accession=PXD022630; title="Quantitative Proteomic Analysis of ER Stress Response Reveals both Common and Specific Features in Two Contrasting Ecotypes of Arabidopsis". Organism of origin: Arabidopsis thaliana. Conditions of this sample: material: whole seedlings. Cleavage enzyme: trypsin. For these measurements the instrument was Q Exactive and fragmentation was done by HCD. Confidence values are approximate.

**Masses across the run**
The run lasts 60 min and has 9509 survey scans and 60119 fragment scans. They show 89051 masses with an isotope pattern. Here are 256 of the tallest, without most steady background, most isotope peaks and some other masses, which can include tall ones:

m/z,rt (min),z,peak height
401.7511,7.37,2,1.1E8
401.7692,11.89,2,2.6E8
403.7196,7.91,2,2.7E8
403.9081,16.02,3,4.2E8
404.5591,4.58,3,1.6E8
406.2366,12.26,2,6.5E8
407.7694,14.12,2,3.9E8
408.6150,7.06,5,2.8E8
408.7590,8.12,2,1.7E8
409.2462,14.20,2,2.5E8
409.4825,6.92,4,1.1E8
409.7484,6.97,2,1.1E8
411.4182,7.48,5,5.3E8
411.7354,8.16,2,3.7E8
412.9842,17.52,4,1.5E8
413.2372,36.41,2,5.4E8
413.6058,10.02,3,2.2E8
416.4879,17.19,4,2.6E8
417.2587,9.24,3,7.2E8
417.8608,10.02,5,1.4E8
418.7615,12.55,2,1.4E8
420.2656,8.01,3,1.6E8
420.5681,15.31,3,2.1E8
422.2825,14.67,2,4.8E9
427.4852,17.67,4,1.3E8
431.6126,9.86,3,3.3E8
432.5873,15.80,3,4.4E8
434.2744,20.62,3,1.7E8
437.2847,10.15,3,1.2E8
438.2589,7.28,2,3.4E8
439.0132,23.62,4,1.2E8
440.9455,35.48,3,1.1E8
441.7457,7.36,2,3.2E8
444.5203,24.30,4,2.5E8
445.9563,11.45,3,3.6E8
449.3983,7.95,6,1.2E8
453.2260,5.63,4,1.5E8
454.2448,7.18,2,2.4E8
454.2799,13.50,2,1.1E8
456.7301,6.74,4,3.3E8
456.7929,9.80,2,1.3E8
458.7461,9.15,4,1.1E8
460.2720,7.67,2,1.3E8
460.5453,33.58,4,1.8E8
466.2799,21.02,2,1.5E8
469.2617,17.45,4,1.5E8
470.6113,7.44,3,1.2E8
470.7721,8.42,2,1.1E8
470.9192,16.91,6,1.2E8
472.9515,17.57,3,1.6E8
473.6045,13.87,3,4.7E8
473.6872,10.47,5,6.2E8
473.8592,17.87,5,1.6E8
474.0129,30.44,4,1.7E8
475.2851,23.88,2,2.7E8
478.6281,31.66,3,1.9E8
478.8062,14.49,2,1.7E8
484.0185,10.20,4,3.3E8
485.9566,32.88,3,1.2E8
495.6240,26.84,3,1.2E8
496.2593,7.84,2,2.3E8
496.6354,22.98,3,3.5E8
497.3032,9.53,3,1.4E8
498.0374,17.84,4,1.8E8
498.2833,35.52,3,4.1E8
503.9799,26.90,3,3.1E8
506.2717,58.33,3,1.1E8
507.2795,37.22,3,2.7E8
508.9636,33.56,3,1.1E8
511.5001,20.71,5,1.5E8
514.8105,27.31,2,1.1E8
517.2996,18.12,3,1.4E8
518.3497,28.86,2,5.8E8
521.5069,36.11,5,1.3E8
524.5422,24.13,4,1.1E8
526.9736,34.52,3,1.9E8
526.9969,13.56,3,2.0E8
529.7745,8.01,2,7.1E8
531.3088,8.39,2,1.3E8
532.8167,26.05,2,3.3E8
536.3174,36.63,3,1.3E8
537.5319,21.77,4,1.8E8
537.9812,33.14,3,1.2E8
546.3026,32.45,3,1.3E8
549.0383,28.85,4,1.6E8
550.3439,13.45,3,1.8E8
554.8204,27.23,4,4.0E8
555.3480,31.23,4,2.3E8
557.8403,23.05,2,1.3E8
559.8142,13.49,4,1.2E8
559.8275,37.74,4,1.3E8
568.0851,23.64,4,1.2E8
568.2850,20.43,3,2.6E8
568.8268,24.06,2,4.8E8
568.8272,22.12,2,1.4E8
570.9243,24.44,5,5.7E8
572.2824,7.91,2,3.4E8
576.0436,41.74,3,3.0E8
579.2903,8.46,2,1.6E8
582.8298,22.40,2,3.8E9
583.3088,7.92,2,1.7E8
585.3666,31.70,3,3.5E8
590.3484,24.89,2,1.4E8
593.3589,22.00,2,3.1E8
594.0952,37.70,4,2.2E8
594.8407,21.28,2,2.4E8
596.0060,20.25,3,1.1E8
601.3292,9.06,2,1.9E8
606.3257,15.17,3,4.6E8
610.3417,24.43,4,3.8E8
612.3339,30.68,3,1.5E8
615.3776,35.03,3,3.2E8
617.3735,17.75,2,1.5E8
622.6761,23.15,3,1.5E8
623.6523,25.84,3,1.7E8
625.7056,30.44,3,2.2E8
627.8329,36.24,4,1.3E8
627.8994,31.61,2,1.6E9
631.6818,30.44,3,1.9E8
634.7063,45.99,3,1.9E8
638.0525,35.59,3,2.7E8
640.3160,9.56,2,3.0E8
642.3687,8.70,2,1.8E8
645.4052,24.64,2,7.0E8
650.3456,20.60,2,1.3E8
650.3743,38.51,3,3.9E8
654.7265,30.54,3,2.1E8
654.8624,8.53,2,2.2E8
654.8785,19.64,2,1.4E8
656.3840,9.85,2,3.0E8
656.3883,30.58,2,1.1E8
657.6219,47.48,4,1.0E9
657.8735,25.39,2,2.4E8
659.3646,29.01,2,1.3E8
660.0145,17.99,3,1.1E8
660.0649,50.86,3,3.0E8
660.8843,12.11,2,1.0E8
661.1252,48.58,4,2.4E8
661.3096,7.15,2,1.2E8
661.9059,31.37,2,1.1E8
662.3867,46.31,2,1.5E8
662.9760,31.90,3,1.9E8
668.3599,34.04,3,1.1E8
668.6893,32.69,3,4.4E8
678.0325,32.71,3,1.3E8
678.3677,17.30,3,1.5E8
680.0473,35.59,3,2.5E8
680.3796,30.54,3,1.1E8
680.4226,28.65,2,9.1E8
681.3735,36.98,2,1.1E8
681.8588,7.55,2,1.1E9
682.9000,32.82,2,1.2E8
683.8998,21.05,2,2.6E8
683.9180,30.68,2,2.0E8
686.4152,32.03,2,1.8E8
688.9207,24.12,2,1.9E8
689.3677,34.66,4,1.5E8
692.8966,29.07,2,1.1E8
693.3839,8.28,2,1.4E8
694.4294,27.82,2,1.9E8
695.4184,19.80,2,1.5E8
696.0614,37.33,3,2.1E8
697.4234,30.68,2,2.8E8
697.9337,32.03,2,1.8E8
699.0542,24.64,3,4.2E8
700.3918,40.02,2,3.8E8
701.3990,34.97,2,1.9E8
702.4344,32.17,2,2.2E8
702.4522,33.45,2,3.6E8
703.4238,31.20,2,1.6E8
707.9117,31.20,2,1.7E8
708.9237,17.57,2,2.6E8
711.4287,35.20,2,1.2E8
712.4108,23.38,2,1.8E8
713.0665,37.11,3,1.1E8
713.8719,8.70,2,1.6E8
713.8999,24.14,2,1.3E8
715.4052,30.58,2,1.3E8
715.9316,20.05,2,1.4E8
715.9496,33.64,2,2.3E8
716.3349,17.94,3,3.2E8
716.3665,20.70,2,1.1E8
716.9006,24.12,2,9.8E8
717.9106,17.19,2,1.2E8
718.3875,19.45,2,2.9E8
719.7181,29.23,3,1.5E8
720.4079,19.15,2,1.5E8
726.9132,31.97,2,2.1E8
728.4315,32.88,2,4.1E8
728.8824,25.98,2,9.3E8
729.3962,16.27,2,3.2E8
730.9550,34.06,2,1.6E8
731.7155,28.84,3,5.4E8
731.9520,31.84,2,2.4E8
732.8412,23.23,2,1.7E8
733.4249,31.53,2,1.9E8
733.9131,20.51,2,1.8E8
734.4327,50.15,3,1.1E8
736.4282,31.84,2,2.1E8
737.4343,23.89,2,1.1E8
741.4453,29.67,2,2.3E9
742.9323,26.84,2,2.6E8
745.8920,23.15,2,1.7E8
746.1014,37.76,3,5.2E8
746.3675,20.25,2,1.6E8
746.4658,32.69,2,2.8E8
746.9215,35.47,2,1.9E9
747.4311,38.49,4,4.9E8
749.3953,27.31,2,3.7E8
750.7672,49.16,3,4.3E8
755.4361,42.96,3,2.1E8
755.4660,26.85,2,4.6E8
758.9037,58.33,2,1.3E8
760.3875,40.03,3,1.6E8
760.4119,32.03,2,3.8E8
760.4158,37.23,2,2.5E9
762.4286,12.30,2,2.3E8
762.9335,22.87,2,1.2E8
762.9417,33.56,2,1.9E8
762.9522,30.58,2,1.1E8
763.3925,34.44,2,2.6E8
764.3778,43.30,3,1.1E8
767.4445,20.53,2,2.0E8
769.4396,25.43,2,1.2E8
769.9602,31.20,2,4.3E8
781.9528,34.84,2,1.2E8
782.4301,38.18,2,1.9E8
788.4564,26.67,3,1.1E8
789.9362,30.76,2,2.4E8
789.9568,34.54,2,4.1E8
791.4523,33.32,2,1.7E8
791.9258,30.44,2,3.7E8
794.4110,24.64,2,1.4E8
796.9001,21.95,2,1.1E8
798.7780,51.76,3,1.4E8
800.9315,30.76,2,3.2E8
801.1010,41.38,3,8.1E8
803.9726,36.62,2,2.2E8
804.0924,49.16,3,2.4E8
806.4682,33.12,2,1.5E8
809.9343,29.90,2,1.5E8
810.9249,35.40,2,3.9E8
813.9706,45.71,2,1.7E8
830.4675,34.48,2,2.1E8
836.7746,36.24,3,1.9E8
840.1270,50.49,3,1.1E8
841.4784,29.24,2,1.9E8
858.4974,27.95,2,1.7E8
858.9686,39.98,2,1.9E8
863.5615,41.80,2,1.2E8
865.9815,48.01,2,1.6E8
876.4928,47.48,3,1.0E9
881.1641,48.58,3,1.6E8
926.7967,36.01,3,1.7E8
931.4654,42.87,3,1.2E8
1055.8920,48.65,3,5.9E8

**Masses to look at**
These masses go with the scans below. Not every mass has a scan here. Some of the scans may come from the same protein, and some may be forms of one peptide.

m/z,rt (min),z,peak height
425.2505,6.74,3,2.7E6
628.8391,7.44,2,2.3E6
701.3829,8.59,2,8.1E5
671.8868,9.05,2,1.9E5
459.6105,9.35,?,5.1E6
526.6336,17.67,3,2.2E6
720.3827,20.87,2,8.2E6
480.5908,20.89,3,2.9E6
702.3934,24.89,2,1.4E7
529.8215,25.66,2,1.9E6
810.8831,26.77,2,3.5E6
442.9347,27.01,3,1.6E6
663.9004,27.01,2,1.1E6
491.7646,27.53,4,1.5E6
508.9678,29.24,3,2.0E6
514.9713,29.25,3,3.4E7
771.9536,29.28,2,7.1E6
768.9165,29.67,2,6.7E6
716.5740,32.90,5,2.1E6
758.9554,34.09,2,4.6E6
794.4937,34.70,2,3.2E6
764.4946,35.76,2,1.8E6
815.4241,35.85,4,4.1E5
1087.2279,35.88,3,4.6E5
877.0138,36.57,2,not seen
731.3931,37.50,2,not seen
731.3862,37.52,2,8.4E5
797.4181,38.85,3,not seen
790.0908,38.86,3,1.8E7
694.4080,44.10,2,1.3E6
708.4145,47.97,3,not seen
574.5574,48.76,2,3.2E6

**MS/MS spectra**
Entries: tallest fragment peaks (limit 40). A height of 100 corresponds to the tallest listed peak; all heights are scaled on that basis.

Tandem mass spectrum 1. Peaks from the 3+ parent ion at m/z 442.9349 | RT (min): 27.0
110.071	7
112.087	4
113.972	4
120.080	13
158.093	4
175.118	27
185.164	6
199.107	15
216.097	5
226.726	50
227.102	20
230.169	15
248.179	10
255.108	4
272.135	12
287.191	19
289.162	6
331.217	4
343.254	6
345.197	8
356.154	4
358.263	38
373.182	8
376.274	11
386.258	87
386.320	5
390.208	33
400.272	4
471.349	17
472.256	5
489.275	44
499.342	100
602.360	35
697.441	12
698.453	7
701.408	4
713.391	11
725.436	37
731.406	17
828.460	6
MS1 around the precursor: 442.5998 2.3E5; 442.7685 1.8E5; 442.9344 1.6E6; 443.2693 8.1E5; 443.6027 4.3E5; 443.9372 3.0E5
Best candidate: (tmt)-GVIPEIVTNR
How sure: 99%
Source protein: Protein PAM68, chloroplastic (PAM68, O49668)
Peak assignments:
175.118,y1
289.162,y2
390.208,y3
489.275,y4
602.360,y5
731.406,y6
828.460,y7
287.191,b1
386.258,b2
499.342,b3
725.436,b5
158.093,y1-NH3
272.135,y2-NH3
373.182,y3-NH3
713.391,y6-H2O
358.263,a2
471.349,a3
697.441,a5
199.107,internal PE-CO
216.097,internal TN
227.102,internal PE
112.087,immonium R-NH3
230.169,tag ion
698.453,a5 13C

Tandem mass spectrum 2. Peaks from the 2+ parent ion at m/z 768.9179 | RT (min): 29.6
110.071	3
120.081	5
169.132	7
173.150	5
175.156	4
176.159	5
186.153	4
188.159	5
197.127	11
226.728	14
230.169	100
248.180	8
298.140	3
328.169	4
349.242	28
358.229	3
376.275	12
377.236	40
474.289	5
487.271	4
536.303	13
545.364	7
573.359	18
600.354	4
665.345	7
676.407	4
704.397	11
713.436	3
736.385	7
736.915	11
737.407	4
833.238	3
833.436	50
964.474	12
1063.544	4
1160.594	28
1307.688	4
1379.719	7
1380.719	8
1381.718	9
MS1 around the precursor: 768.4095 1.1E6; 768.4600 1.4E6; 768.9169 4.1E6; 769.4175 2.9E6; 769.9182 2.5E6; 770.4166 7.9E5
Best candidate: (tmt)-FPVMPAEC(cam)K(tmt)
How sure: 99%
Source protein: Xyloglucan endotransglucosylase/hydrolase protein 4 (XTH4, Q39099)
Peak assignments:
376.275,y1
536.303,y2
665.345,y3
736.385,y4
833.436,y5
964.474,y6
1063.544,y7
1160.594,y8
377.236,b1
474.289,b2
573.359,b3
704.397,b4
349.242,a1
545.364,a3
676.407,a4
169.132,internal PV-CO
197.127,internal PV
298.140,internal PAE
328.169,internal PVM
120.081,immonium F
230.169,tag ion

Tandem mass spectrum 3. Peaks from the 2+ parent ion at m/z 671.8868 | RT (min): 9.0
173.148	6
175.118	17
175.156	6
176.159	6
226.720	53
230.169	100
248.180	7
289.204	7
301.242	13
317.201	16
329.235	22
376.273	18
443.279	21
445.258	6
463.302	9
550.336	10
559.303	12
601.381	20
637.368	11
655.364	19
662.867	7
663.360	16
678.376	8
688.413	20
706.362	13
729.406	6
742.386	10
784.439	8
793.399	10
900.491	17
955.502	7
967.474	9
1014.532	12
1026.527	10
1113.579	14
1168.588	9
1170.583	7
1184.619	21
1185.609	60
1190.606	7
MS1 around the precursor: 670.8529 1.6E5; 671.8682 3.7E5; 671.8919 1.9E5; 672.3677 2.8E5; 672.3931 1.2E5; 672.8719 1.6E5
Best candidate: (tmt)-VNPDSPQK(tmt)
How sure: 99%
Source protein: 5-formyltetrahydrofolate cyclo-ligase-like protein COG0212 (COG0212, Q9SRE0)
Peak assignments:
376.273,y1
601.381,y3
688.413,y4
900.491,y6
1014.532,y7
329.235,b1
443.279,b2
742.386,b5
301.242,a1
230.169,tag ion

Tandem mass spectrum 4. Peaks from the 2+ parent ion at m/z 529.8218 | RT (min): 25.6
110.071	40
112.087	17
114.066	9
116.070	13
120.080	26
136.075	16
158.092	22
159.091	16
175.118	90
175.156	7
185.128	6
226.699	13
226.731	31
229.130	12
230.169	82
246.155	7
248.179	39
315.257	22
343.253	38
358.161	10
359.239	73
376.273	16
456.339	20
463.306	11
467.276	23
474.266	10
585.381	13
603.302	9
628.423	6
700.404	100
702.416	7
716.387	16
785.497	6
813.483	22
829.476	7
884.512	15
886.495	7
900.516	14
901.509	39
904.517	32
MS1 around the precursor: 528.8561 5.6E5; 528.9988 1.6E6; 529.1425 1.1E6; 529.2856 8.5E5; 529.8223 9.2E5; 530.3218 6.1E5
Best candidate: (tmt)-LIEDLAR
How sure: 50%
Alternative assignments: (tmt)-LLEDLAR - 50%
Source protein: DNA replication licensing factor MCM5 (MCM5, O80786) (or a close relative)
Peak assignments (first sequence):
175.118,y1
246.155,y2
359.239,y3
474.266,y4
603.302,y5
716.387,y6
343.253,b1
456.339,b2
585.381,b3
700.404,b4
813.483,b5
884.512,b6
158.092,y1-NH3
229.130,y2-NH3
315.257,a1
785.497,a5
185.128,internal LA
358.161,internal IED
112.087,immonium R-NH3
230.169,tag ion

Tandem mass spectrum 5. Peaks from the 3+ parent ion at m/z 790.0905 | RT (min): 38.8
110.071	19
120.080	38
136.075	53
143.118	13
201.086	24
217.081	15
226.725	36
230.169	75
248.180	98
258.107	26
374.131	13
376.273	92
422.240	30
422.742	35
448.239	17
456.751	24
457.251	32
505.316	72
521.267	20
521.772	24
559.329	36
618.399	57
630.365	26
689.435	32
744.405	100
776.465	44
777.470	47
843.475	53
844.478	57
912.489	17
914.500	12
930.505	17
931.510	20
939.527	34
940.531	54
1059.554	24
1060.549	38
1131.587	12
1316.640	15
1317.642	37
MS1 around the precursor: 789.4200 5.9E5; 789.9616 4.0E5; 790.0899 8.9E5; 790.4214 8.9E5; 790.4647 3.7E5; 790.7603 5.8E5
Best candidate: (tmt)-TIDANVSEAEGIYSALEK(tmt)
How sure: 99%
Source protein: Transaldolase (AN1_LOCUS22108, A0A654G0W2)
Peak assignments:
376.273,y1
505.316,y2
618.399,y3
689.435,y4
776.465,y5
939.527,y6
559.329,b3
630.365,b4
744.405,b5
843.475,b6
930.505,b7
1059.554,b8
1316.640,b11
912.489,b7-H2O
201.086,internal EA
217.081,internal SE
258.107,internal AEG
136.075,immonium Y
230.169,tag ion
844.478,b6 13C
931.510,b7 13C

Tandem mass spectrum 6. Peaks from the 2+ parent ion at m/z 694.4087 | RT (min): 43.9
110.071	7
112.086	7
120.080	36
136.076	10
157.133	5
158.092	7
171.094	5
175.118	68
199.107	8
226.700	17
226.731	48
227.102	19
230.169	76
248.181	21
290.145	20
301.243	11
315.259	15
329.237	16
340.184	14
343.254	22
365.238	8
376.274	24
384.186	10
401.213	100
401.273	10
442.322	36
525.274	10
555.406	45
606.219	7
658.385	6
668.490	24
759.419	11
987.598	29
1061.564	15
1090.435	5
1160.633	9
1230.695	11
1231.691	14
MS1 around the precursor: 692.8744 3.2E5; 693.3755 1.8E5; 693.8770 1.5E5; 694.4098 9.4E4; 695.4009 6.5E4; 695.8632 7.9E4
Best candidate: (tmt)-LVLLFGDPER
How sure: 99%
Source protein: Uncharacterized membrane protein At3g27390 (At3g27390, Q8GUM4)
Peak assignments:
175.118,y1
401.213,y3
343.254,b1
442.322,b2
555.406,b3
668.490,b4
987.598,b7
158.092,y1-NH3
384.186,y3-NH3
315.259,a1
199.107,internal PE-CO
227.102,internal PE
112.086,immonium R-NH3
120.080,immonium F
230.169,tag ion

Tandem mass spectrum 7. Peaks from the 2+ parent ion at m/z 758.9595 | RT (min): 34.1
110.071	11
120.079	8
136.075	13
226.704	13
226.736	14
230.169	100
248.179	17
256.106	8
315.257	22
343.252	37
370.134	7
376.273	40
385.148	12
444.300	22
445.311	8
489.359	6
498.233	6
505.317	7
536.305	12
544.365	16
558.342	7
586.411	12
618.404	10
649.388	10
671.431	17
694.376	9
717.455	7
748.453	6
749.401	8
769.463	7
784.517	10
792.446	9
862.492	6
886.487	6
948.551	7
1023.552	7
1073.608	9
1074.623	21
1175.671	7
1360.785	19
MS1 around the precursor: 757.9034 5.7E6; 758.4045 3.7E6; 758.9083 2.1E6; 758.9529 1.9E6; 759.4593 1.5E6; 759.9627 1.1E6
Best candidate: (tmt)-LTPVEVLC(cam)K(tmt)
How sure: 99%
Source protein: Casein kinase 1-like protein 8 (CKL8, Q9LSX4) (or a close relative)
Peak assignments:
376.273,y1
536.305,y2
649.388,y3
748.453,y4
1073.608,y7
343.252,b1
444.300,b2
769.463,b5
315.257,a1
230.169,tag ion
445.311,b2 13C

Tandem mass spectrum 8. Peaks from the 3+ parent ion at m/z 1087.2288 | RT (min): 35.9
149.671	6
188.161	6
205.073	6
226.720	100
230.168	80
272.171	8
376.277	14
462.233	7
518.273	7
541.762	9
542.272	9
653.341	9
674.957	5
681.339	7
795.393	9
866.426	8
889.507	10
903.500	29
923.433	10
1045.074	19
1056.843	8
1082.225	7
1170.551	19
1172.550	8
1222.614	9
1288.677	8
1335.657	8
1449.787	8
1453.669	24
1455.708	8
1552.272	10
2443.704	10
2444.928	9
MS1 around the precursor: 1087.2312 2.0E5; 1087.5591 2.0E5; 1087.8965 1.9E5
Best candidate: (tmt)-SSGGYNAGLEGLLK(tmt)PADGVC(cam)GC(cam)FNK(tmt) via the M+1 peak
How sure: 90%
Source protein: TSA1-like protein (NAI2, Q9LSB4)
Peak assignments:
376.277,y1
1170.551,y8
1453.669,y11
518.273,b4
681.339,b5
795.393,b6
866.426,b7
923.433,b8
1222.614,b11
1335.657,b12
903.500,b14^2
1045.074,b17^2
653.341,a5
230.168,tag ion

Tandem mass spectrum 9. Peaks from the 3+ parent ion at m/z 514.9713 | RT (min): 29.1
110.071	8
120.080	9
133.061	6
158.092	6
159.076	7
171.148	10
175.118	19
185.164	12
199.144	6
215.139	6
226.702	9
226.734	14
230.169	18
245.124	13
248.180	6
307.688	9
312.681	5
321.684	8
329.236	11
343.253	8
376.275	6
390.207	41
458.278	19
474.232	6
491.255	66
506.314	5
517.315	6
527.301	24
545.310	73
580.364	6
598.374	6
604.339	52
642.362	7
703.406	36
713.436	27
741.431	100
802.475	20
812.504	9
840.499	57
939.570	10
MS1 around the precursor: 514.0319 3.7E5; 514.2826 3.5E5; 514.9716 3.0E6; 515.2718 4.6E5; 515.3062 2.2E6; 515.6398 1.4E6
Best candidate: (tmt)-VESPVVVITGASR
How sure: 99%
Source protein: 3-oxoacyl-[acyl-carrier-protein] reductase, chloroplastic (At1g24360, P33207)
Peak assignments:
175.118,y1
390.207,y4
491.255,y5
604.339,y6
703.406,y7
802.475,y8
329.236,b1
458.278,b2
545.310,b3
642.362,b4
741.431,b5
840.499,b6
939.570,b7
158.092,y1-NH3
245.124,y2-NH3
474.232,y5-NH3
527.301,b3-H2O
517.315,a3
713.436,a5
812.504,a6
159.076,internal TG
171.148,internal VV-CO
199.144,internal VV
215.139,internal IT
230.169,tag ion

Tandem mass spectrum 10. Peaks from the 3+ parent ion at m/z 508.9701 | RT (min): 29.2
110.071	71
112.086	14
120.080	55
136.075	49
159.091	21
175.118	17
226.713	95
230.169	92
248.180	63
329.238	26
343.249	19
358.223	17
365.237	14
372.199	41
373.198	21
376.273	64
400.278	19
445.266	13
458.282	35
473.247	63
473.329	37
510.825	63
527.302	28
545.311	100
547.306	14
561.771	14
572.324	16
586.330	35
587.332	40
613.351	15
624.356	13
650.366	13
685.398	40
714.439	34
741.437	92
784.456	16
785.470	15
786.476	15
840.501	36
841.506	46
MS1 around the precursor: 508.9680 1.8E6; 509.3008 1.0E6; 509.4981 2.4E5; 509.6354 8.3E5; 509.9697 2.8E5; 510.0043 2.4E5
Compared with scan 9, this peptide measures about 18.00 Da lighter. Shared peaks include that scan's b1, b2, b3, b5, b6 and y1. Moved by the same mass: scan 9's y4 to 372.199, y5 to 473.247, y6 to 586.330, y7 to 685.398, y8 to 784.456.
Best candidate: (tmt)-VESPVVVITGAS(-h2o)R
How sure: 70%
Alternative assignments: (tmt)-VESPVVVIT(-h2o)GASR - 15%; something else - 15%
Source protein: 3-oxoacyl-[acyl-carrier-protein] reductase, chloroplastic (At1g24360, P33207)
Peak assignments (first sequence):
175.118,y1
372.199,y4
473.247,y5
586.330,y6
685.398,y7
784.456,y8
329.238,b1
458.282,b2
545.311,b3
741.437,b5
840.501,b6
527.302,b3-H2O
624.356,b4-H2O
112.086,immonium R-NH3
230.169,tag ion
373.198,y4 13C
785.470,y8 13C
786.476,y8 13C2

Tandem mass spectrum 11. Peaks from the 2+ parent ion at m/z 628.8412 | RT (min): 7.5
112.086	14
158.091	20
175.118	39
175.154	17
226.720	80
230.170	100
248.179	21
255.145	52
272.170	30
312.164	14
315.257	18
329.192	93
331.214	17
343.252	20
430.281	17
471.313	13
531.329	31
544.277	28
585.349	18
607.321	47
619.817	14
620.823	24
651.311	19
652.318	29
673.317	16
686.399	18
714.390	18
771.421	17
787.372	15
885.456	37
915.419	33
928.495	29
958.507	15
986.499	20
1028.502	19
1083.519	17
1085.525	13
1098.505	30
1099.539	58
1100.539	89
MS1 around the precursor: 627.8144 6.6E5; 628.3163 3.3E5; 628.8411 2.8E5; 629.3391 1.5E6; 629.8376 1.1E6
Best candidate: (tmt)-TVTPQGDGPR
How sure: 99%
Source protein: E3 ubiquitin-protein ligase PRT6 (PRT6, F4KCC2)
Peak assignments:
175.118,y1
272.170,y2
329.192,y3
331.214,b1
430.281,b2
531.329,b3
928.495,b7
158.091,y1-NH3
255.145,y2-NH3
312.164,y3-NH3
112.086,immonium R-NH3
230.170,tag ion
Likely co-fragmented peptide: (tmt)-LQNEGNTPR (2+, m/z 629.34): b2 471.313, y5 544.277, b3 585.349, y6 673.317, b4 714.390, b5 771.421, y7 787.372, b6 885.456, y8 915.419, b7 986.499

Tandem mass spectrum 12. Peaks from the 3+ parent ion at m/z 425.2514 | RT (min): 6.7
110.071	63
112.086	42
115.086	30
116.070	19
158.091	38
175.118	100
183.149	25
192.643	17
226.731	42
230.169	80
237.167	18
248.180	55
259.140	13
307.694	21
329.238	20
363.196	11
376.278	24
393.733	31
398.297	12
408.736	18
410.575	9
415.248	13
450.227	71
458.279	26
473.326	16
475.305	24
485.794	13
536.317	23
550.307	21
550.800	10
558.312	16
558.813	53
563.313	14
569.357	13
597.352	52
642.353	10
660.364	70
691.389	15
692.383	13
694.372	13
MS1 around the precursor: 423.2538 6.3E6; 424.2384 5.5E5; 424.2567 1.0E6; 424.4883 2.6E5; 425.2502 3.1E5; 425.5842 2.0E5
Best candidate: (tmt)-VERPISSTR
How sure: 99%
Source protein: Casein kinase 1-like protein 8 (CKL8, Q9LSX4)
Peak assignments:
175.118,y1
363.196,y3
450.227,y4
563.313,y5
660.364,y6
408.736,y7^2
329.238,b1
458.279,b2
307.694,b3^2
158.091,y1-NH3
259.140,y2-NH3
642.353,y6-H2O
597.352,b3-NH3
112.086,immonium R-NH3
230.169,tag ion

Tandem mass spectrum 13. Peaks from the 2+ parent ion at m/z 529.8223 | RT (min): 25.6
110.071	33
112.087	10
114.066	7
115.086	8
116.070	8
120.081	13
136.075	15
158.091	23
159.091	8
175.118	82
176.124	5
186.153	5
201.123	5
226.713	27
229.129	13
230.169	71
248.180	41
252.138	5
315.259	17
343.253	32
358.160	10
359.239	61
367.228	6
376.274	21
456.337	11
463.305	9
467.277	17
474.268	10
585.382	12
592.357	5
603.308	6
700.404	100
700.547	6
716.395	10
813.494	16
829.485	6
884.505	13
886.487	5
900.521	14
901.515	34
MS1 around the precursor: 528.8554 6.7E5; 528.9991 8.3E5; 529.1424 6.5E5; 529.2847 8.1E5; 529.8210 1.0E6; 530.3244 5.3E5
Best candidate: (tmt)-LIEDLAR
How sure: 50%
Alternative assignments: (tmt)-LLEDLAR - 50%
Source protein: DNA replication licensing factor MCM5 (MCM5, O80786) (or a close relative)
Peak assignments (first sequence):
175.118,y1
359.239,y3
474.268,y4
603.308,y5
716.395,y6
343.253,b1
456.337,b2
585.382,b3
700.404,b4
813.494,b5
158.091,y1-NH3
229.129,y2-NH3
315.259,a1
358.160,internal IED
112.087,immonium R-NH3
230.169,tag ion
176.124,y1 13C

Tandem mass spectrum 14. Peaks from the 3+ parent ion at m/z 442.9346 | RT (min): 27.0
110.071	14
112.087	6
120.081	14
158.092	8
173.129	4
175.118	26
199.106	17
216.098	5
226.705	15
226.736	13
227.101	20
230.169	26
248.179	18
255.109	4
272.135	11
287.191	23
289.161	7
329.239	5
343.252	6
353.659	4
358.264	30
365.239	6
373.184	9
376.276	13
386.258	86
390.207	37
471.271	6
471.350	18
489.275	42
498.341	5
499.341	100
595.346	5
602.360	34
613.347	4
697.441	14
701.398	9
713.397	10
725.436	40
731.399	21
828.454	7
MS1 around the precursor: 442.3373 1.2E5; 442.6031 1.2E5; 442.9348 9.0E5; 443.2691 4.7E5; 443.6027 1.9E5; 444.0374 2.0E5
Same precursor as scan 1 and at about the same time. The peaks in common include scan 1's b5, y1, y2, y3, y4, y5, y6 and y7.
Best candidate: (tmt)-GVIPEIVTNR
How sure: 99%
Source protein: Protein PAM68, chloroplastic (PAM68, O49668)
Peak assignments:
175.118,y1
289.161,y2
390.207,y3
489.275,y4
602.360,y5
731.399,y6
828.454,y7
471.271,y8^2
287.191,b1
386.258,b2
499.341,b3
725.436,b5
158.092,y1-NH3
272.135,y2-NH3
373.184,y3-NH3
713.397,y6-H2O
358.264,a2
471.350,a3
697.441,a5
199.106,internal PE-CO
216.098,internal TN
227.101,internal PE
112.087,immonium R-NH3
230.169,tag ion

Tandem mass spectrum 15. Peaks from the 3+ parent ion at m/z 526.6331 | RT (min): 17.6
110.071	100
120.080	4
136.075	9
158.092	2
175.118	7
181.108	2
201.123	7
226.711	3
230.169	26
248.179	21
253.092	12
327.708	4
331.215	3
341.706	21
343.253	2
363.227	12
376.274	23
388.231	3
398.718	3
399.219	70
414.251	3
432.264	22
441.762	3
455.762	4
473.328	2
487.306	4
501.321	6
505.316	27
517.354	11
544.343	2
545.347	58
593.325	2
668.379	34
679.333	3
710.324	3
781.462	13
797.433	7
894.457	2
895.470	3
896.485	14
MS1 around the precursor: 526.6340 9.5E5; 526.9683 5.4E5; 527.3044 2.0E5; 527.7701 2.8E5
Best candidate: (tmt)-TTLHDLYEK(tmt)
How sure: 99%
Source protein: Transaldolase (AN1_LOCUS22108, A0A654G0W2)
Peak assignments:
376.274,y1
505.316,y2
668.379,y3
781.462,y4
896.485,y5
331.215,b1
432.264,b2
545.347,b3
341.706,b4^2
797.433,b5
399.219,b5^2
455.762,b6^2
487.306,y2-H2O
414.251,b2-H2O
517.354,a3
253.092,internal HD
110.071,immonium H
136.075,immonium Y
230.169,tag ion

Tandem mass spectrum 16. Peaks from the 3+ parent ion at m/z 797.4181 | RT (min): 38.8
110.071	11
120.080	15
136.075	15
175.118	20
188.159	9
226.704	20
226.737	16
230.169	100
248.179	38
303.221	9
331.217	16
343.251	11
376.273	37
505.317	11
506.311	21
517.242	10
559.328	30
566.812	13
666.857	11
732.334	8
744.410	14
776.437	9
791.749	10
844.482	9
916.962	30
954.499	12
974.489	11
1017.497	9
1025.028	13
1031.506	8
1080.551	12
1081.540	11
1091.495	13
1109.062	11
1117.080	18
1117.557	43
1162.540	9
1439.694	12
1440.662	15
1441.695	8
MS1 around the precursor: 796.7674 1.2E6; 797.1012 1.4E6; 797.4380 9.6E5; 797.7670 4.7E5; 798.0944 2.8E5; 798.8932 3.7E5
Best candidate: (tmt)-TIDANVSEAEGIYSALEK(tmt) + a sodium ion in place of a proton (+21.982 Da) (site open)
How sure: 40%
Alternative assignments: something else - 60%
Source protein: Transaldolase (AN1_LOCUS22108, A0A654G0W2), if the peptide is right
Peak assignments:
376.273,y1
505.317,y2
331.217,b1
559.328,b3
744.410,b5
1081.540,b8
303.221,a1
791.749,precursor-NH3^3
136.075,immonium Y
230.169,tag ion

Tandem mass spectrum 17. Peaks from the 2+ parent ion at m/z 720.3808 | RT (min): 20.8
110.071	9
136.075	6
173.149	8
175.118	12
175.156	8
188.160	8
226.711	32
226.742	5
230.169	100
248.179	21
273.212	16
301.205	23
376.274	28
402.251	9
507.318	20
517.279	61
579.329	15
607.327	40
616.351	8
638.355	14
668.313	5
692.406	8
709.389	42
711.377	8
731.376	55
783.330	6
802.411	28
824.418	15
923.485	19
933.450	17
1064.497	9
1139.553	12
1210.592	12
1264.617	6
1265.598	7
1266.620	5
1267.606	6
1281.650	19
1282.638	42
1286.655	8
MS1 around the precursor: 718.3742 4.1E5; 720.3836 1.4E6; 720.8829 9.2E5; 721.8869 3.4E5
Best candidate: (tmt)-ATDVDAMMK(tmt)
How sure: 99%
Source protein: 3-oxoacyl-[acyl-carrier-protein] reductase, chloroplastic (At1g24360, P33207)
Peak assignments:
376.274,y1
507.318,y2
638.355,y3
709.389,y4
824.418,y5
923.485,y6
1139.553,y8
301.205,b1
402.251,b2
517.279,b3
616.351,b4
731.376,b5
802.411,b6
933.450,b7
1064.497,b8
273.212,a1
711.377,precursor-H2O^2
230.169,tag ion

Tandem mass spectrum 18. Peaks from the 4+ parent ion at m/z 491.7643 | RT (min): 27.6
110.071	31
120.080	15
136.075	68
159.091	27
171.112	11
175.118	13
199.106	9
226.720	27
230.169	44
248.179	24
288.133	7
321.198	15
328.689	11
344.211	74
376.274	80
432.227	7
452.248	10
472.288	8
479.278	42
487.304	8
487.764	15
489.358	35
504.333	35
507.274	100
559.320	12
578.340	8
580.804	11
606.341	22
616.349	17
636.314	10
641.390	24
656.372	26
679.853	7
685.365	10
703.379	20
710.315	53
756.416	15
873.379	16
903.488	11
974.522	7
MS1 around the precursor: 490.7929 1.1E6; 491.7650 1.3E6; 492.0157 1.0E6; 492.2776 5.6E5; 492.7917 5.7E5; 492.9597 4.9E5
Best candidate: (tmt)-NYVPTWAFDHQK(tmt)
How sure: 99%
Source protein: Xyloglucan endotransglucosylase/hydrolase protein 4 (XTH4, Q39099)
Peak assignments:
376.274,y1
504.333,y2
641.390,y3
321.198,y3^2
756.416,y4
903.488,y5
452.248,y5^2
974.522,y6
487.764,y6^2
580.804,y7^2
679.853,y9^2
344.211,b1
507.274,b2
606.341,b3
487.304,y2-NH3
479.278,a2
171.112,internal PT-CO
199.106,internal PT
288.133,internal TW
110.071,immonium H
120.080,immonium F
136.075,immonium Y
159.091,immonium W
230.169,tag ion

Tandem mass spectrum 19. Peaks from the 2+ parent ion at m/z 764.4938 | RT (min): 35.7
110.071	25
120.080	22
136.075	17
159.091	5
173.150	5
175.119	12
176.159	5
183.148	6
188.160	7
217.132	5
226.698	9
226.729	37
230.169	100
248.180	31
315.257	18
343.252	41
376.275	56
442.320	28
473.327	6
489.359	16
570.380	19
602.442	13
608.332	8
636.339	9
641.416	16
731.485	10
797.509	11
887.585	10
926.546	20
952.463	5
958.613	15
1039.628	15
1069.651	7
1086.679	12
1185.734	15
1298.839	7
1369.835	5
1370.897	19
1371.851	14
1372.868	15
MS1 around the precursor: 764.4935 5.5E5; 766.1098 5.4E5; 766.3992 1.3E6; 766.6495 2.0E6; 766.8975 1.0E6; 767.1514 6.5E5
Best candidate: (tmt)-LVELLNQIK(tmt)
How sure: 90%
Source protein: Fanconi anemia group D2 protein (ATFANCD2, F4JIJ1)
Peak assignments:
376.275,y1
489.359,y2
1086.679,y7
1185.734,y8
343.252,b1
442.320,b2
1039.628,b7
1069.651,y7-NH3
315.257,a1
230.169,tag ion

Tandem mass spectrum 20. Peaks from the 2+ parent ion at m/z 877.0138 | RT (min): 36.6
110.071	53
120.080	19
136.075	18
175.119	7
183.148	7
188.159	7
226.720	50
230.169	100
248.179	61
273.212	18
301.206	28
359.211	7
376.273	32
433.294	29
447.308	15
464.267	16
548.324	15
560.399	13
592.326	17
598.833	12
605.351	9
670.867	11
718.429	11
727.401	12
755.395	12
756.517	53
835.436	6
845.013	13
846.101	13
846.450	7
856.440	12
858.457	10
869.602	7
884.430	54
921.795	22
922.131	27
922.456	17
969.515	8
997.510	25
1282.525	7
Best candidate: (tmt)-AYQYEIPVLAK(tmt)
How sure: 99%
Source protein: Glutaredoxin-like protein (At4g08280, A0A7G2F1Y6)
Peak assignments:
376.273,y1
447.308,y2
560.399,y3
756.517,y5
869.602,y6
301.206,b1
464.267,b2
592.326,b3
755.395,b4
884.430,b5
997.510,b6
273.212,a1
727.401,a4
856.440,a5
969.515,a6
136.075,immonium Y
230.169,tag ion

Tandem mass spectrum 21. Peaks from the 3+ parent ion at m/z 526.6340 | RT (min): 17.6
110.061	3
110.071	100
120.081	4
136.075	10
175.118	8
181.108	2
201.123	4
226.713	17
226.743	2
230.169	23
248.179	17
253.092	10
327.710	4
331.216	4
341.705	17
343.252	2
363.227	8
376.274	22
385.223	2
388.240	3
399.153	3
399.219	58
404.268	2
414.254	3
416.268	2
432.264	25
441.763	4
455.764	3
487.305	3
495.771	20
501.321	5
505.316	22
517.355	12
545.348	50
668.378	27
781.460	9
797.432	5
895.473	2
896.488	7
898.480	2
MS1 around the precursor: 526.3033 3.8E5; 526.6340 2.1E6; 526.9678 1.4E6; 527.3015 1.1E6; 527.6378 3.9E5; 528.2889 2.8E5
The same precursor as scan 15 and at about the same time. Shared peaks include that scan's b5, b5^2, b6^2, y1, y2, y3, y4 and y5.
Best candidate: (tmt)-TTLHDLYEK(tmt)
How sure: 99%
Source protein: Transaldolase (AN1_LOCUS22108, A0A654G0W2)
Peak assignments:
376.274,y1
505.316,y2
668.378,y3
781.460,y4
896.488,y5
331.216,b1
432.264,b2
545.348,b3
341.705,b4^2
797.432,b5
399.219,b5^2
455.764,b6^2
487.305,y2-H2O
414.254,b2-H2O
404.268,a2
517.355,a3
253.092,internal HD
110.071,immonium H
136.075,immonium Y
230.169,tag ion

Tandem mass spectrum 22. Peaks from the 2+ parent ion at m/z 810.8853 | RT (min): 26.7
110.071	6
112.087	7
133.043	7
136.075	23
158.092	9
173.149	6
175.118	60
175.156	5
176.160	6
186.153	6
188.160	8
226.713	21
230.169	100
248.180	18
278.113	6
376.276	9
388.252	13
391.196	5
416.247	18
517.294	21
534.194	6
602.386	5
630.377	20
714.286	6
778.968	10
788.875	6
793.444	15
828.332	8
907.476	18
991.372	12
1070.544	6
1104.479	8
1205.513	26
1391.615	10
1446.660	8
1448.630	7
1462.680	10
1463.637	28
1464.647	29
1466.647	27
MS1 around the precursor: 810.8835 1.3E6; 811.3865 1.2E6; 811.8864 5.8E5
Best candidate: (tmt)-WTIYNYC(cam)TDR
How sure: 99%
Source protein: Xyloglucan endotransglucosylase/hydrolase protein 4 (XTH4, Q39099)
Peak assignments:
175.118,y1
391.196,y3
714.286,y5
828.332,y6
991.372,y7
1104.479,y8
1205.513,y9
416.247,b1
517.294,b2
630.377,b3
793.444,b4
907.476,b5
1070.544,b6
1446.660,b9
158.092,y1-NH3
534.194,y4-NH3
388.252,a1
602.386,a3
278.113,internal YN
112.087,immonium R-NH3
133.043,immonium C(cam)
136.075,immonium Y
230.169,tag ion

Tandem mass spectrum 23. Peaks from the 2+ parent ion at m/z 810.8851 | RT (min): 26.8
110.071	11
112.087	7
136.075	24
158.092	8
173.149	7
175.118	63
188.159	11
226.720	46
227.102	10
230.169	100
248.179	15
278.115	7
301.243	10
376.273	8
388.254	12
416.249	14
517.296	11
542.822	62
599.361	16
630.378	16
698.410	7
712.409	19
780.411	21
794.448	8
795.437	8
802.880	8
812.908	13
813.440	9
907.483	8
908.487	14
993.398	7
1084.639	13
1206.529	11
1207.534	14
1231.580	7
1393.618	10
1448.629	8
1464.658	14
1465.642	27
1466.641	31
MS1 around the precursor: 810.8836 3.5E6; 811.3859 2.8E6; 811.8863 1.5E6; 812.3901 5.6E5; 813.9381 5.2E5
Same precursor as scan 22 and at about the same time. Shared peaks include scan 22's b1, b2, b3, b5 and y1.
Best candidate: (tmt)-WTIYNYC(cam)TDR
How sure: 99%
Source protein: Xyloglucan endotransglucosylase/hydrolase protein 4 (XTH4, Q39099)
Peak assignments:
175.118,y1
416.249,b1
517.296,b2
630.378,b3
907.483,b5
158.092,y1-NH3
388.254,a1
112.087,immonium R-NH3
136.075,immonium Y
230.169,tag ion

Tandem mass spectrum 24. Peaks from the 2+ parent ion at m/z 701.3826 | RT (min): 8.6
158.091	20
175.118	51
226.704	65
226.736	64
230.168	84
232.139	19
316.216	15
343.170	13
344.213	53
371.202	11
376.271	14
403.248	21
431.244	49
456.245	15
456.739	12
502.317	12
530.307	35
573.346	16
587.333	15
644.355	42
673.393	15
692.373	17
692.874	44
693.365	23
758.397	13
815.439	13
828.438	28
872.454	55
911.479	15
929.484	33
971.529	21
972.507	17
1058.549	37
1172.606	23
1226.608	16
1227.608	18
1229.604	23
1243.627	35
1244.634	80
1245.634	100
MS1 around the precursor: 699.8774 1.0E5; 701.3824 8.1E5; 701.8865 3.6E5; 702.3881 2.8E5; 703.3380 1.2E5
Best candidate: (tmt)-NSVGGPSTLQGR
How sure: 99%
Source protein: E3 ubiquitin-protein ligase PRT6 (PRT6, F4KCC2)
Peak assignments:
175.118,y1
232.139,y2
815.439,y8
872.454,y9
971.529,y10
1058.549,y11
344.213,b1
431.244,b2
530.307,b3
587.333,b4
644.355,b5
828.438,b7
929.484,b8
158.091,y1-NH3
343.170,y3-NH3
371.202,y7-NH3^2
911.479,b8-H2O
316.216,a1
403.248,a2
502.317,a3
692.373,precursor-H2O^2
692.874,precursor-NH3^2
230.168,tag ion
693.365,precursor-NH3^2 13C

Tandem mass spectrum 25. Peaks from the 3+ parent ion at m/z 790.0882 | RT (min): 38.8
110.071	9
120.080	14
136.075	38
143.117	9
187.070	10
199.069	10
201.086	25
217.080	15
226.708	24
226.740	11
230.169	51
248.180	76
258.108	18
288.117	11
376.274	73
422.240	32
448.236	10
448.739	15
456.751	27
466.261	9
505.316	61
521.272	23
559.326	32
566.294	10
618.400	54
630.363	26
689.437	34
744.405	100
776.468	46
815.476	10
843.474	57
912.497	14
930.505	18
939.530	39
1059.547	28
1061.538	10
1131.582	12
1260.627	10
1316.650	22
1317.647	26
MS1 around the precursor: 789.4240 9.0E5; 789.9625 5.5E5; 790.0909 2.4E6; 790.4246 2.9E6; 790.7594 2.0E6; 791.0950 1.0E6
The same precursor as scan 5 and at about the same time. The peaks in common include scan 5's b8, b11, y1, y2, y3, y4, y5 and y6.
Best candidate: (tmt)-TIDANVSEAEGIYSALEK(tmt)
How sure: 99%
Source protein: Transaldolase (AN1_LOCUS22108, A0A654G0W2)
Peak assignments:
376.274,y1
505.316,y2
618.400,y3
689.437,y4
776.468,y5
939.530,y6
559.326,b3
630.363,b4
744.405,b5
843.474,b6
930.505,b7
1059.547,b8
1316.650,b11
912.497,b7-H2O
815.476,a6
187.070,internal DA
199.069,internal SE-H2O
201.086,internal EA
217.080,internal SE
258.108,internal AEG
288.117,internal SEA
136.075,immonium Y
230.169,tag ion
1317.647,b11 13C

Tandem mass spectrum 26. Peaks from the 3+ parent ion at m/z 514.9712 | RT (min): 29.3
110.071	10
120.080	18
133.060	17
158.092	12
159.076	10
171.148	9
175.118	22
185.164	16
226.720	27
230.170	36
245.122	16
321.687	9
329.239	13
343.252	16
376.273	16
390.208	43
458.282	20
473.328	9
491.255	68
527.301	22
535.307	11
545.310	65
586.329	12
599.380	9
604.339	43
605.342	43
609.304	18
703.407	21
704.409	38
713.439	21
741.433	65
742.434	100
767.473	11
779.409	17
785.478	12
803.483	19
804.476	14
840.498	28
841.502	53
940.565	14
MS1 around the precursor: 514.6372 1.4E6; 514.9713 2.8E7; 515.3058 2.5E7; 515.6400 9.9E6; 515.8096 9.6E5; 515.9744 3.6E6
The same precursor as scan 9 and at about the same time. Recurring here: scan 9's b3, b5, b6, y1, y4, y5, y6 and y7.
Best candidate: (tmt)-VESPVVVITGASR
How sure: 99%
Source protein: 3-oxoacyl-[acyl-carrier-protein] reductase, chloroplastic (At1g24360, P33207)
Peak assignments:
175.118,y1
390.208,y4
491.255,y5
604.339,y6
703.407,y7
329.239,b1
458.282,b2
545.310,b3
741.433,b5
840.498,b6
158.092,y1-NH3
245.122,y2-NH3
586.329,y6-H2O
527.301,b3-H2O
713.439,a5
159.076,internal TG
230.170,tag ion

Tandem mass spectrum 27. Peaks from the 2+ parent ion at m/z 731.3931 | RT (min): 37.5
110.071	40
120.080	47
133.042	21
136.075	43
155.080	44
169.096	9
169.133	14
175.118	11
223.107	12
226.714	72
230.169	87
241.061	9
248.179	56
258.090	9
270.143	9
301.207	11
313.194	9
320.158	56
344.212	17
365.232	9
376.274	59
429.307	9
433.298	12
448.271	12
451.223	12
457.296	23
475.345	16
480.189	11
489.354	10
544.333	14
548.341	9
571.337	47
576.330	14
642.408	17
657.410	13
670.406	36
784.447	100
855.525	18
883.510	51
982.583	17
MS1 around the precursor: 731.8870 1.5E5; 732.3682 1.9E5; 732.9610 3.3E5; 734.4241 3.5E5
Best candidate: (tmt)-NINVNVVC(cam)PGF
How sure: 90%
Source protein: 3-oxoacyl-[acyl-carrier-protein] reductase, chloroplastic (At1g24360, P33207)
Peak assignments:
223.107,y2
320.158,y3
480.189,y4
344.212,b1
457.296,b2
571.337,b3
670.406,b4
784.447,b5
883.510,b6
982.583,b7
642.408,a4
855.525,a6
120.080,immonium F
133.042,immonium C(cam)
230.169,tag ion

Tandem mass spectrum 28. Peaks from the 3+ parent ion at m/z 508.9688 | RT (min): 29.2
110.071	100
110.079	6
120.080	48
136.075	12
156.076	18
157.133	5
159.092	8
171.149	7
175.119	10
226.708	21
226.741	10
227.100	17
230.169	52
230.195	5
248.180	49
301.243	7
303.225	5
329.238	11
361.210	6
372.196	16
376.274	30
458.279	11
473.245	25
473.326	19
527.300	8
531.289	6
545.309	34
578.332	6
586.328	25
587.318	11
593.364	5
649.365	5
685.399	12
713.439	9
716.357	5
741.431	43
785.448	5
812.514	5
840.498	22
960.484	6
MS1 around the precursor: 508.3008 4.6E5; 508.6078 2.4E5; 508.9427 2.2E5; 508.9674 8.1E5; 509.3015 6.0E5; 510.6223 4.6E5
Compared with scan 26, this peptide measures about 18.01 Da lighter. Recurring here: scan 26's b1, b2, b3, b5, b6 and y1. Moved by the same mass: scan 26's y4 to 372.196, y5 to 473.245, y6 to 586.328, y7 to 685.399.
Best candidate: (tmt)-VESPVVVITGAS(-h2o)R
How sure: 75%
Alternative assignments: (tmt)-VESPVVVIT(-h2o)GASR - 10%; something else - 15%
Source protein: 3-oxoacyl-[acyl-carrier-protein] reductase, chloroplastic (At1g24360, P33207)
Peak assignments (first sequence):
175.119,y1
372.196,y4
473.245,y5
586.328,y6
685.399,y7
329.238,b1
458.279,b2
545.309,b3
741.431,b5
840.498,b6
527.300,b3-H2O
301.243,a1
713.439,a5
812.514,a6
230.169,tag ion

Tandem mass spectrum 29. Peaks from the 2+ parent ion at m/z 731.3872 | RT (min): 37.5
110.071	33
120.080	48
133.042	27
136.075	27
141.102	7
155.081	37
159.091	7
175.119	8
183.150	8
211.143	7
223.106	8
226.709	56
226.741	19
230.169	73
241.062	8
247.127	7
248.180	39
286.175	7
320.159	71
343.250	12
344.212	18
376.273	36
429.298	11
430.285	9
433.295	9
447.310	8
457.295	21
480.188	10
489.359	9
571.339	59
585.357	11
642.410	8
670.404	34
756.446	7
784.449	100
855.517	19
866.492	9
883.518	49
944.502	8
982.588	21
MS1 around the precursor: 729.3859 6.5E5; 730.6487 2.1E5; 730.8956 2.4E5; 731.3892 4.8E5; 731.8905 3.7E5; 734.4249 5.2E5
The same precursor as scan 27 and at about the same time. The peaks in common include that scan's b3, b4, b5, b6, b7, y2, y3 and y4.
Best candidate: (tmt)-NINVNVVC(cam)PGF
How sure: 99%
Source protein: 3-oxoacyl-[acyl-carrier-protein] reductase, chloroplastic (At1g24360, P33207)
Peak assignments:
223.106,y2
320.159,y3
480.188,y4
344.212,b1
457.295,b2
571.339,b3
670.404,b4
784.449,b5
883.518,b6
982.588,b7
866.492,b6-NH3
429.298,a2
642.410,a4
756.446,a5
855.517,a6
155.081,internal PG
120.080,immonium F
133.042,immonium C(cam)
230.169,tag ion

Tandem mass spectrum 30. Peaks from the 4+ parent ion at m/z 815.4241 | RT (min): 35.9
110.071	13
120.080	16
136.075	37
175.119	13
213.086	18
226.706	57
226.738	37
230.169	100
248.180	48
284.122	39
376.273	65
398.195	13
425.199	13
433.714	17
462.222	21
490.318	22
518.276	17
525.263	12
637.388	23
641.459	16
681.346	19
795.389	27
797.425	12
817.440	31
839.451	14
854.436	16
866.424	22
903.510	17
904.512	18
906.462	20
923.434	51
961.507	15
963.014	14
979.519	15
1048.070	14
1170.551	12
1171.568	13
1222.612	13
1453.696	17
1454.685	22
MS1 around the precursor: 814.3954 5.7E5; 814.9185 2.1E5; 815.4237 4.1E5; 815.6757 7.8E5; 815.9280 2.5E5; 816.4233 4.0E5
Best candidate: (tmt)-SSGGYNAGLEGLLK(tmt)PADGVC(cam)GC(cam)FNK(tmt)
How sure: 99%
Source protein: TSA1-like protein (NAI2, Q9LSB4)
Peak assignments:
376.273,y1
490.318,y2
637.388,y3
797.425,y4
854.436,y5
1170.551,y8
1453.696,y11
518.276,b4
681.346,b5
795.389,b6
866.424,b7
923.434,b8
1222.612,b11
903.510,b14^2
284.122,internal PAD
641.459,internal GLLK(tmt)
120.080,immonium F
136.075,immonium Y
230.169,tag ion
1171.568,y8 13C
1454.685,y11 13C

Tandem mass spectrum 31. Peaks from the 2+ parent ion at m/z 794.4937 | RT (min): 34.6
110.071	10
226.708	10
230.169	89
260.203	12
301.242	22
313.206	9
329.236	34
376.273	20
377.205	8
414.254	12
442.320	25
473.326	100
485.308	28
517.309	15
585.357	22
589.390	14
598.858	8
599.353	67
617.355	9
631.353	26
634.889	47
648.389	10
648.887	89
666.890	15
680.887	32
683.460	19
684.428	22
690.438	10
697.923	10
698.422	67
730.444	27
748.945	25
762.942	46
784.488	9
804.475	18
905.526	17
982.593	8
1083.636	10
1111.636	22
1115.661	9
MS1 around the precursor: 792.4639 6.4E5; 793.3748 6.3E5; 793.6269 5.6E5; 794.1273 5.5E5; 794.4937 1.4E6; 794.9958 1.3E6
Best candidate: (tmt)-VIFTNTPIPK(tmt)
How sure: 99%
Source protein: 5-formyltetrahydrofolate cyclo-ligase-like protein COG0212 (COG0212, Q9SRE0)
Peak assignments:
376.273,y1
473.326,y2
683.460,y4
329.236,b1
442.320,b2
589.390,b3
690.438,b4
804.475,b5
905.526,b6
1115.661,b8
301.242,a1
230.169,tag ion

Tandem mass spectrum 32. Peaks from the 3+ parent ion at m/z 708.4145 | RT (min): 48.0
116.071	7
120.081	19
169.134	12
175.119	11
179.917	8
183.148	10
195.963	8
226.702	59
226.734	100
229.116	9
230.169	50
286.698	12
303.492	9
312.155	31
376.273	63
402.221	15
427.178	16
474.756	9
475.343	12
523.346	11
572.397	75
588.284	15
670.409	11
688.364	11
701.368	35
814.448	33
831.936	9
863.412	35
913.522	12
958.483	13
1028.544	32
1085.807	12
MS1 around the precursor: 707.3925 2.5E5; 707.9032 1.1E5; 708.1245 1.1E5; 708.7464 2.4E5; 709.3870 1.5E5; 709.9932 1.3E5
Best candidate: (tmt)-GN(deam)GEILVDPVDVLPVK(tmt)
How sure: 95%
Source protein: hypothetical protein (AT9943_LOCUS5893, A0A7G2E6Y4)
Peak assignments:
376.273,y1
475.343,y2
572.397,y3
286.698,y3^2
402.221,b2
588.284,b4
701.368,b5
814.448,b6
913.522,b7
1028.544,b8
312.155,internal VDP
427.178,internal DPVD
230.169,tag ion

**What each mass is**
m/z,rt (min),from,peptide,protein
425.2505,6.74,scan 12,(tmt)-VERPISSTR,CKL8
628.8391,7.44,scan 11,(tmt)-TVTPQGDGPR,PRT6
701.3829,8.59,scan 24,(tmt)-NSVGGPSTLQGR,PRT6
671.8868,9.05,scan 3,(tmt)-VNPDSPQK(tmt),COG0212
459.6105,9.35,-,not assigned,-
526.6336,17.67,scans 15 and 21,(tmt)-TTLHDLYEK(tmt),Transaldolase (A0A654G0W2)
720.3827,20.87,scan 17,(tmt)-ATDVDAMMK(tmt),At1g24360
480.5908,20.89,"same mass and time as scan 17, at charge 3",(tmt)-ATDVDAMMK(tmt),At1g24360
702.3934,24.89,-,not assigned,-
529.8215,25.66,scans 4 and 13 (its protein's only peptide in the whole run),(tmt)-LIEDLAR (I or L uncertain),MCM5 (or a close relative) (rests on one peptide)
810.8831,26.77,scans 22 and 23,(tmt)-WTIYNYC(cam)TDR,XTH4
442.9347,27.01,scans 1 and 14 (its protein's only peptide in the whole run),(tmt)-GVIPEIVTNR,PAM68 (rests on one peptide)
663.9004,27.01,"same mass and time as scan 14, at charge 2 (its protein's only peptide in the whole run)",(tmt)-GVIPEIVTNR,PAM68 (rests on one peptide)
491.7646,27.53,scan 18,(tmt)-NYVPTWAFDHQK(tmt),XTH4
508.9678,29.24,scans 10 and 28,(tmt)-VESPVVVITGAS(-h2o)R (site uncertain),At1g24360
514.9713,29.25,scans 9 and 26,(tmt)-VESPVVVITGASR,At1g24360
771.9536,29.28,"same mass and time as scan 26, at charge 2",(tmt)-VESPVVVITGASR,At1g24360
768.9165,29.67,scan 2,(tmt)-FPVMPAEC(cam)K(tmt),XTH4
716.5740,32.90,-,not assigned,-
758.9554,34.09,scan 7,(tmt)-LTPVEVLC(cam)K(tmt),CKL8 (or a close relative)
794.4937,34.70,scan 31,(tmt)-VIFTNTPIPK(tmt),COG0212
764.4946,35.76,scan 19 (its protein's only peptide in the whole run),(tmt)-LVELLNQIK(tmt),ATFANCD2 (rests on one peptide)
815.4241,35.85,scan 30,(tmt)-SSGGYNAGLEGLLK(tmt)PADGVC(cam)GC(cam)FNK(tmt),NAI2
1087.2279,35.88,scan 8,(tmt)-SSGGYNAGLEGLLK(tmt)PADGVC(cam)GC(cam)FNK(tmt) via the M+1 peak,NAI2
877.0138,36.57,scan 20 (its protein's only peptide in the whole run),(tmt)-AYQYEIPVLAK(tmt),Glutaredoxin-like protein (A0A7G2F1Y6) (rests on one peptide)
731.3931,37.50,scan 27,(tmt)-NINVNVVC(cam)PGF,At1g24360
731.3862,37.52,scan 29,(tmt)-NINVNVVC(cam)PGF,At1g24360
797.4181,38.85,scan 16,"(tmt)-TIDANVSEAEGIYSALEK(tmt), carrying a sodium ion in place of a proton (+21.982 Da) at an undetermined site (only a guess)","Transaldolase (A0A654G0W2), if the peptide is right"
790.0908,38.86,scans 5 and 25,(tmt)-TIDANVSEAEGIYSALEK(tmt),Transaldolase (A0A654G0W2)
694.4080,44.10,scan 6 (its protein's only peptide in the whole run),(tmt)-LVLLFGDPER,At3g27390 (rests on one peptide)
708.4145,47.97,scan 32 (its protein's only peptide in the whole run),(tmt)-GN(deam)GEILVDPVDVLPVK(tmt),hypothetical protein (A0A7G2E6Y4) (rests on one peptide)
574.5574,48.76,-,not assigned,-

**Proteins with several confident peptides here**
- Scans 2, 18, 22 and 23: 3 peptides of Xyloglucan endotransglucosylase/hydrolase protein 4 (XTH4, Q39099). These scans cover residues 38-49, 271-280 and 283-291 of its 296 residues.
- Scans 3 and 31: 2 peptides of 5-formyltetrahydrofolate cyclo-ligase-like protein COG0212 (COG0212, Q9SRE0). These scans cover residues 146-153 and 293-302 of its 354 residues.
- Scans 5, 15, 21 and 25: 2 peptides of Transaldolase (AN1_LOCUS22108, A0A654G0W2). These scans cover residues 75-83 and 378-395 of its 438 residues. Scan 16 may belong here too.
- Scans 7 and 12: 2 peptides of Casein kinase 1-like protein 8 (CKL8, Q9LSX4). These scans cover residues 234-242 and 387-395 of its 480 residues. 1 of the peptides could also come from a close relative.
- Scans 9, 10, 17, 26, 27, 28 and 29: 3 peptides of 3-oxoacyl-[acyl-carrier-protein] reductase, chloroplastic (At1g24360, P33207). These scans cover residues 74-86, 138-146 and 248-258 of its 319 residues.
- Scans 11 and 24: 2 peptides of E3 ubiquitin-protein ligase PRT6 (PRT6, F4KCC2). These scans cover residues 1351-1362 and 1502-1511 of its 2006 residues.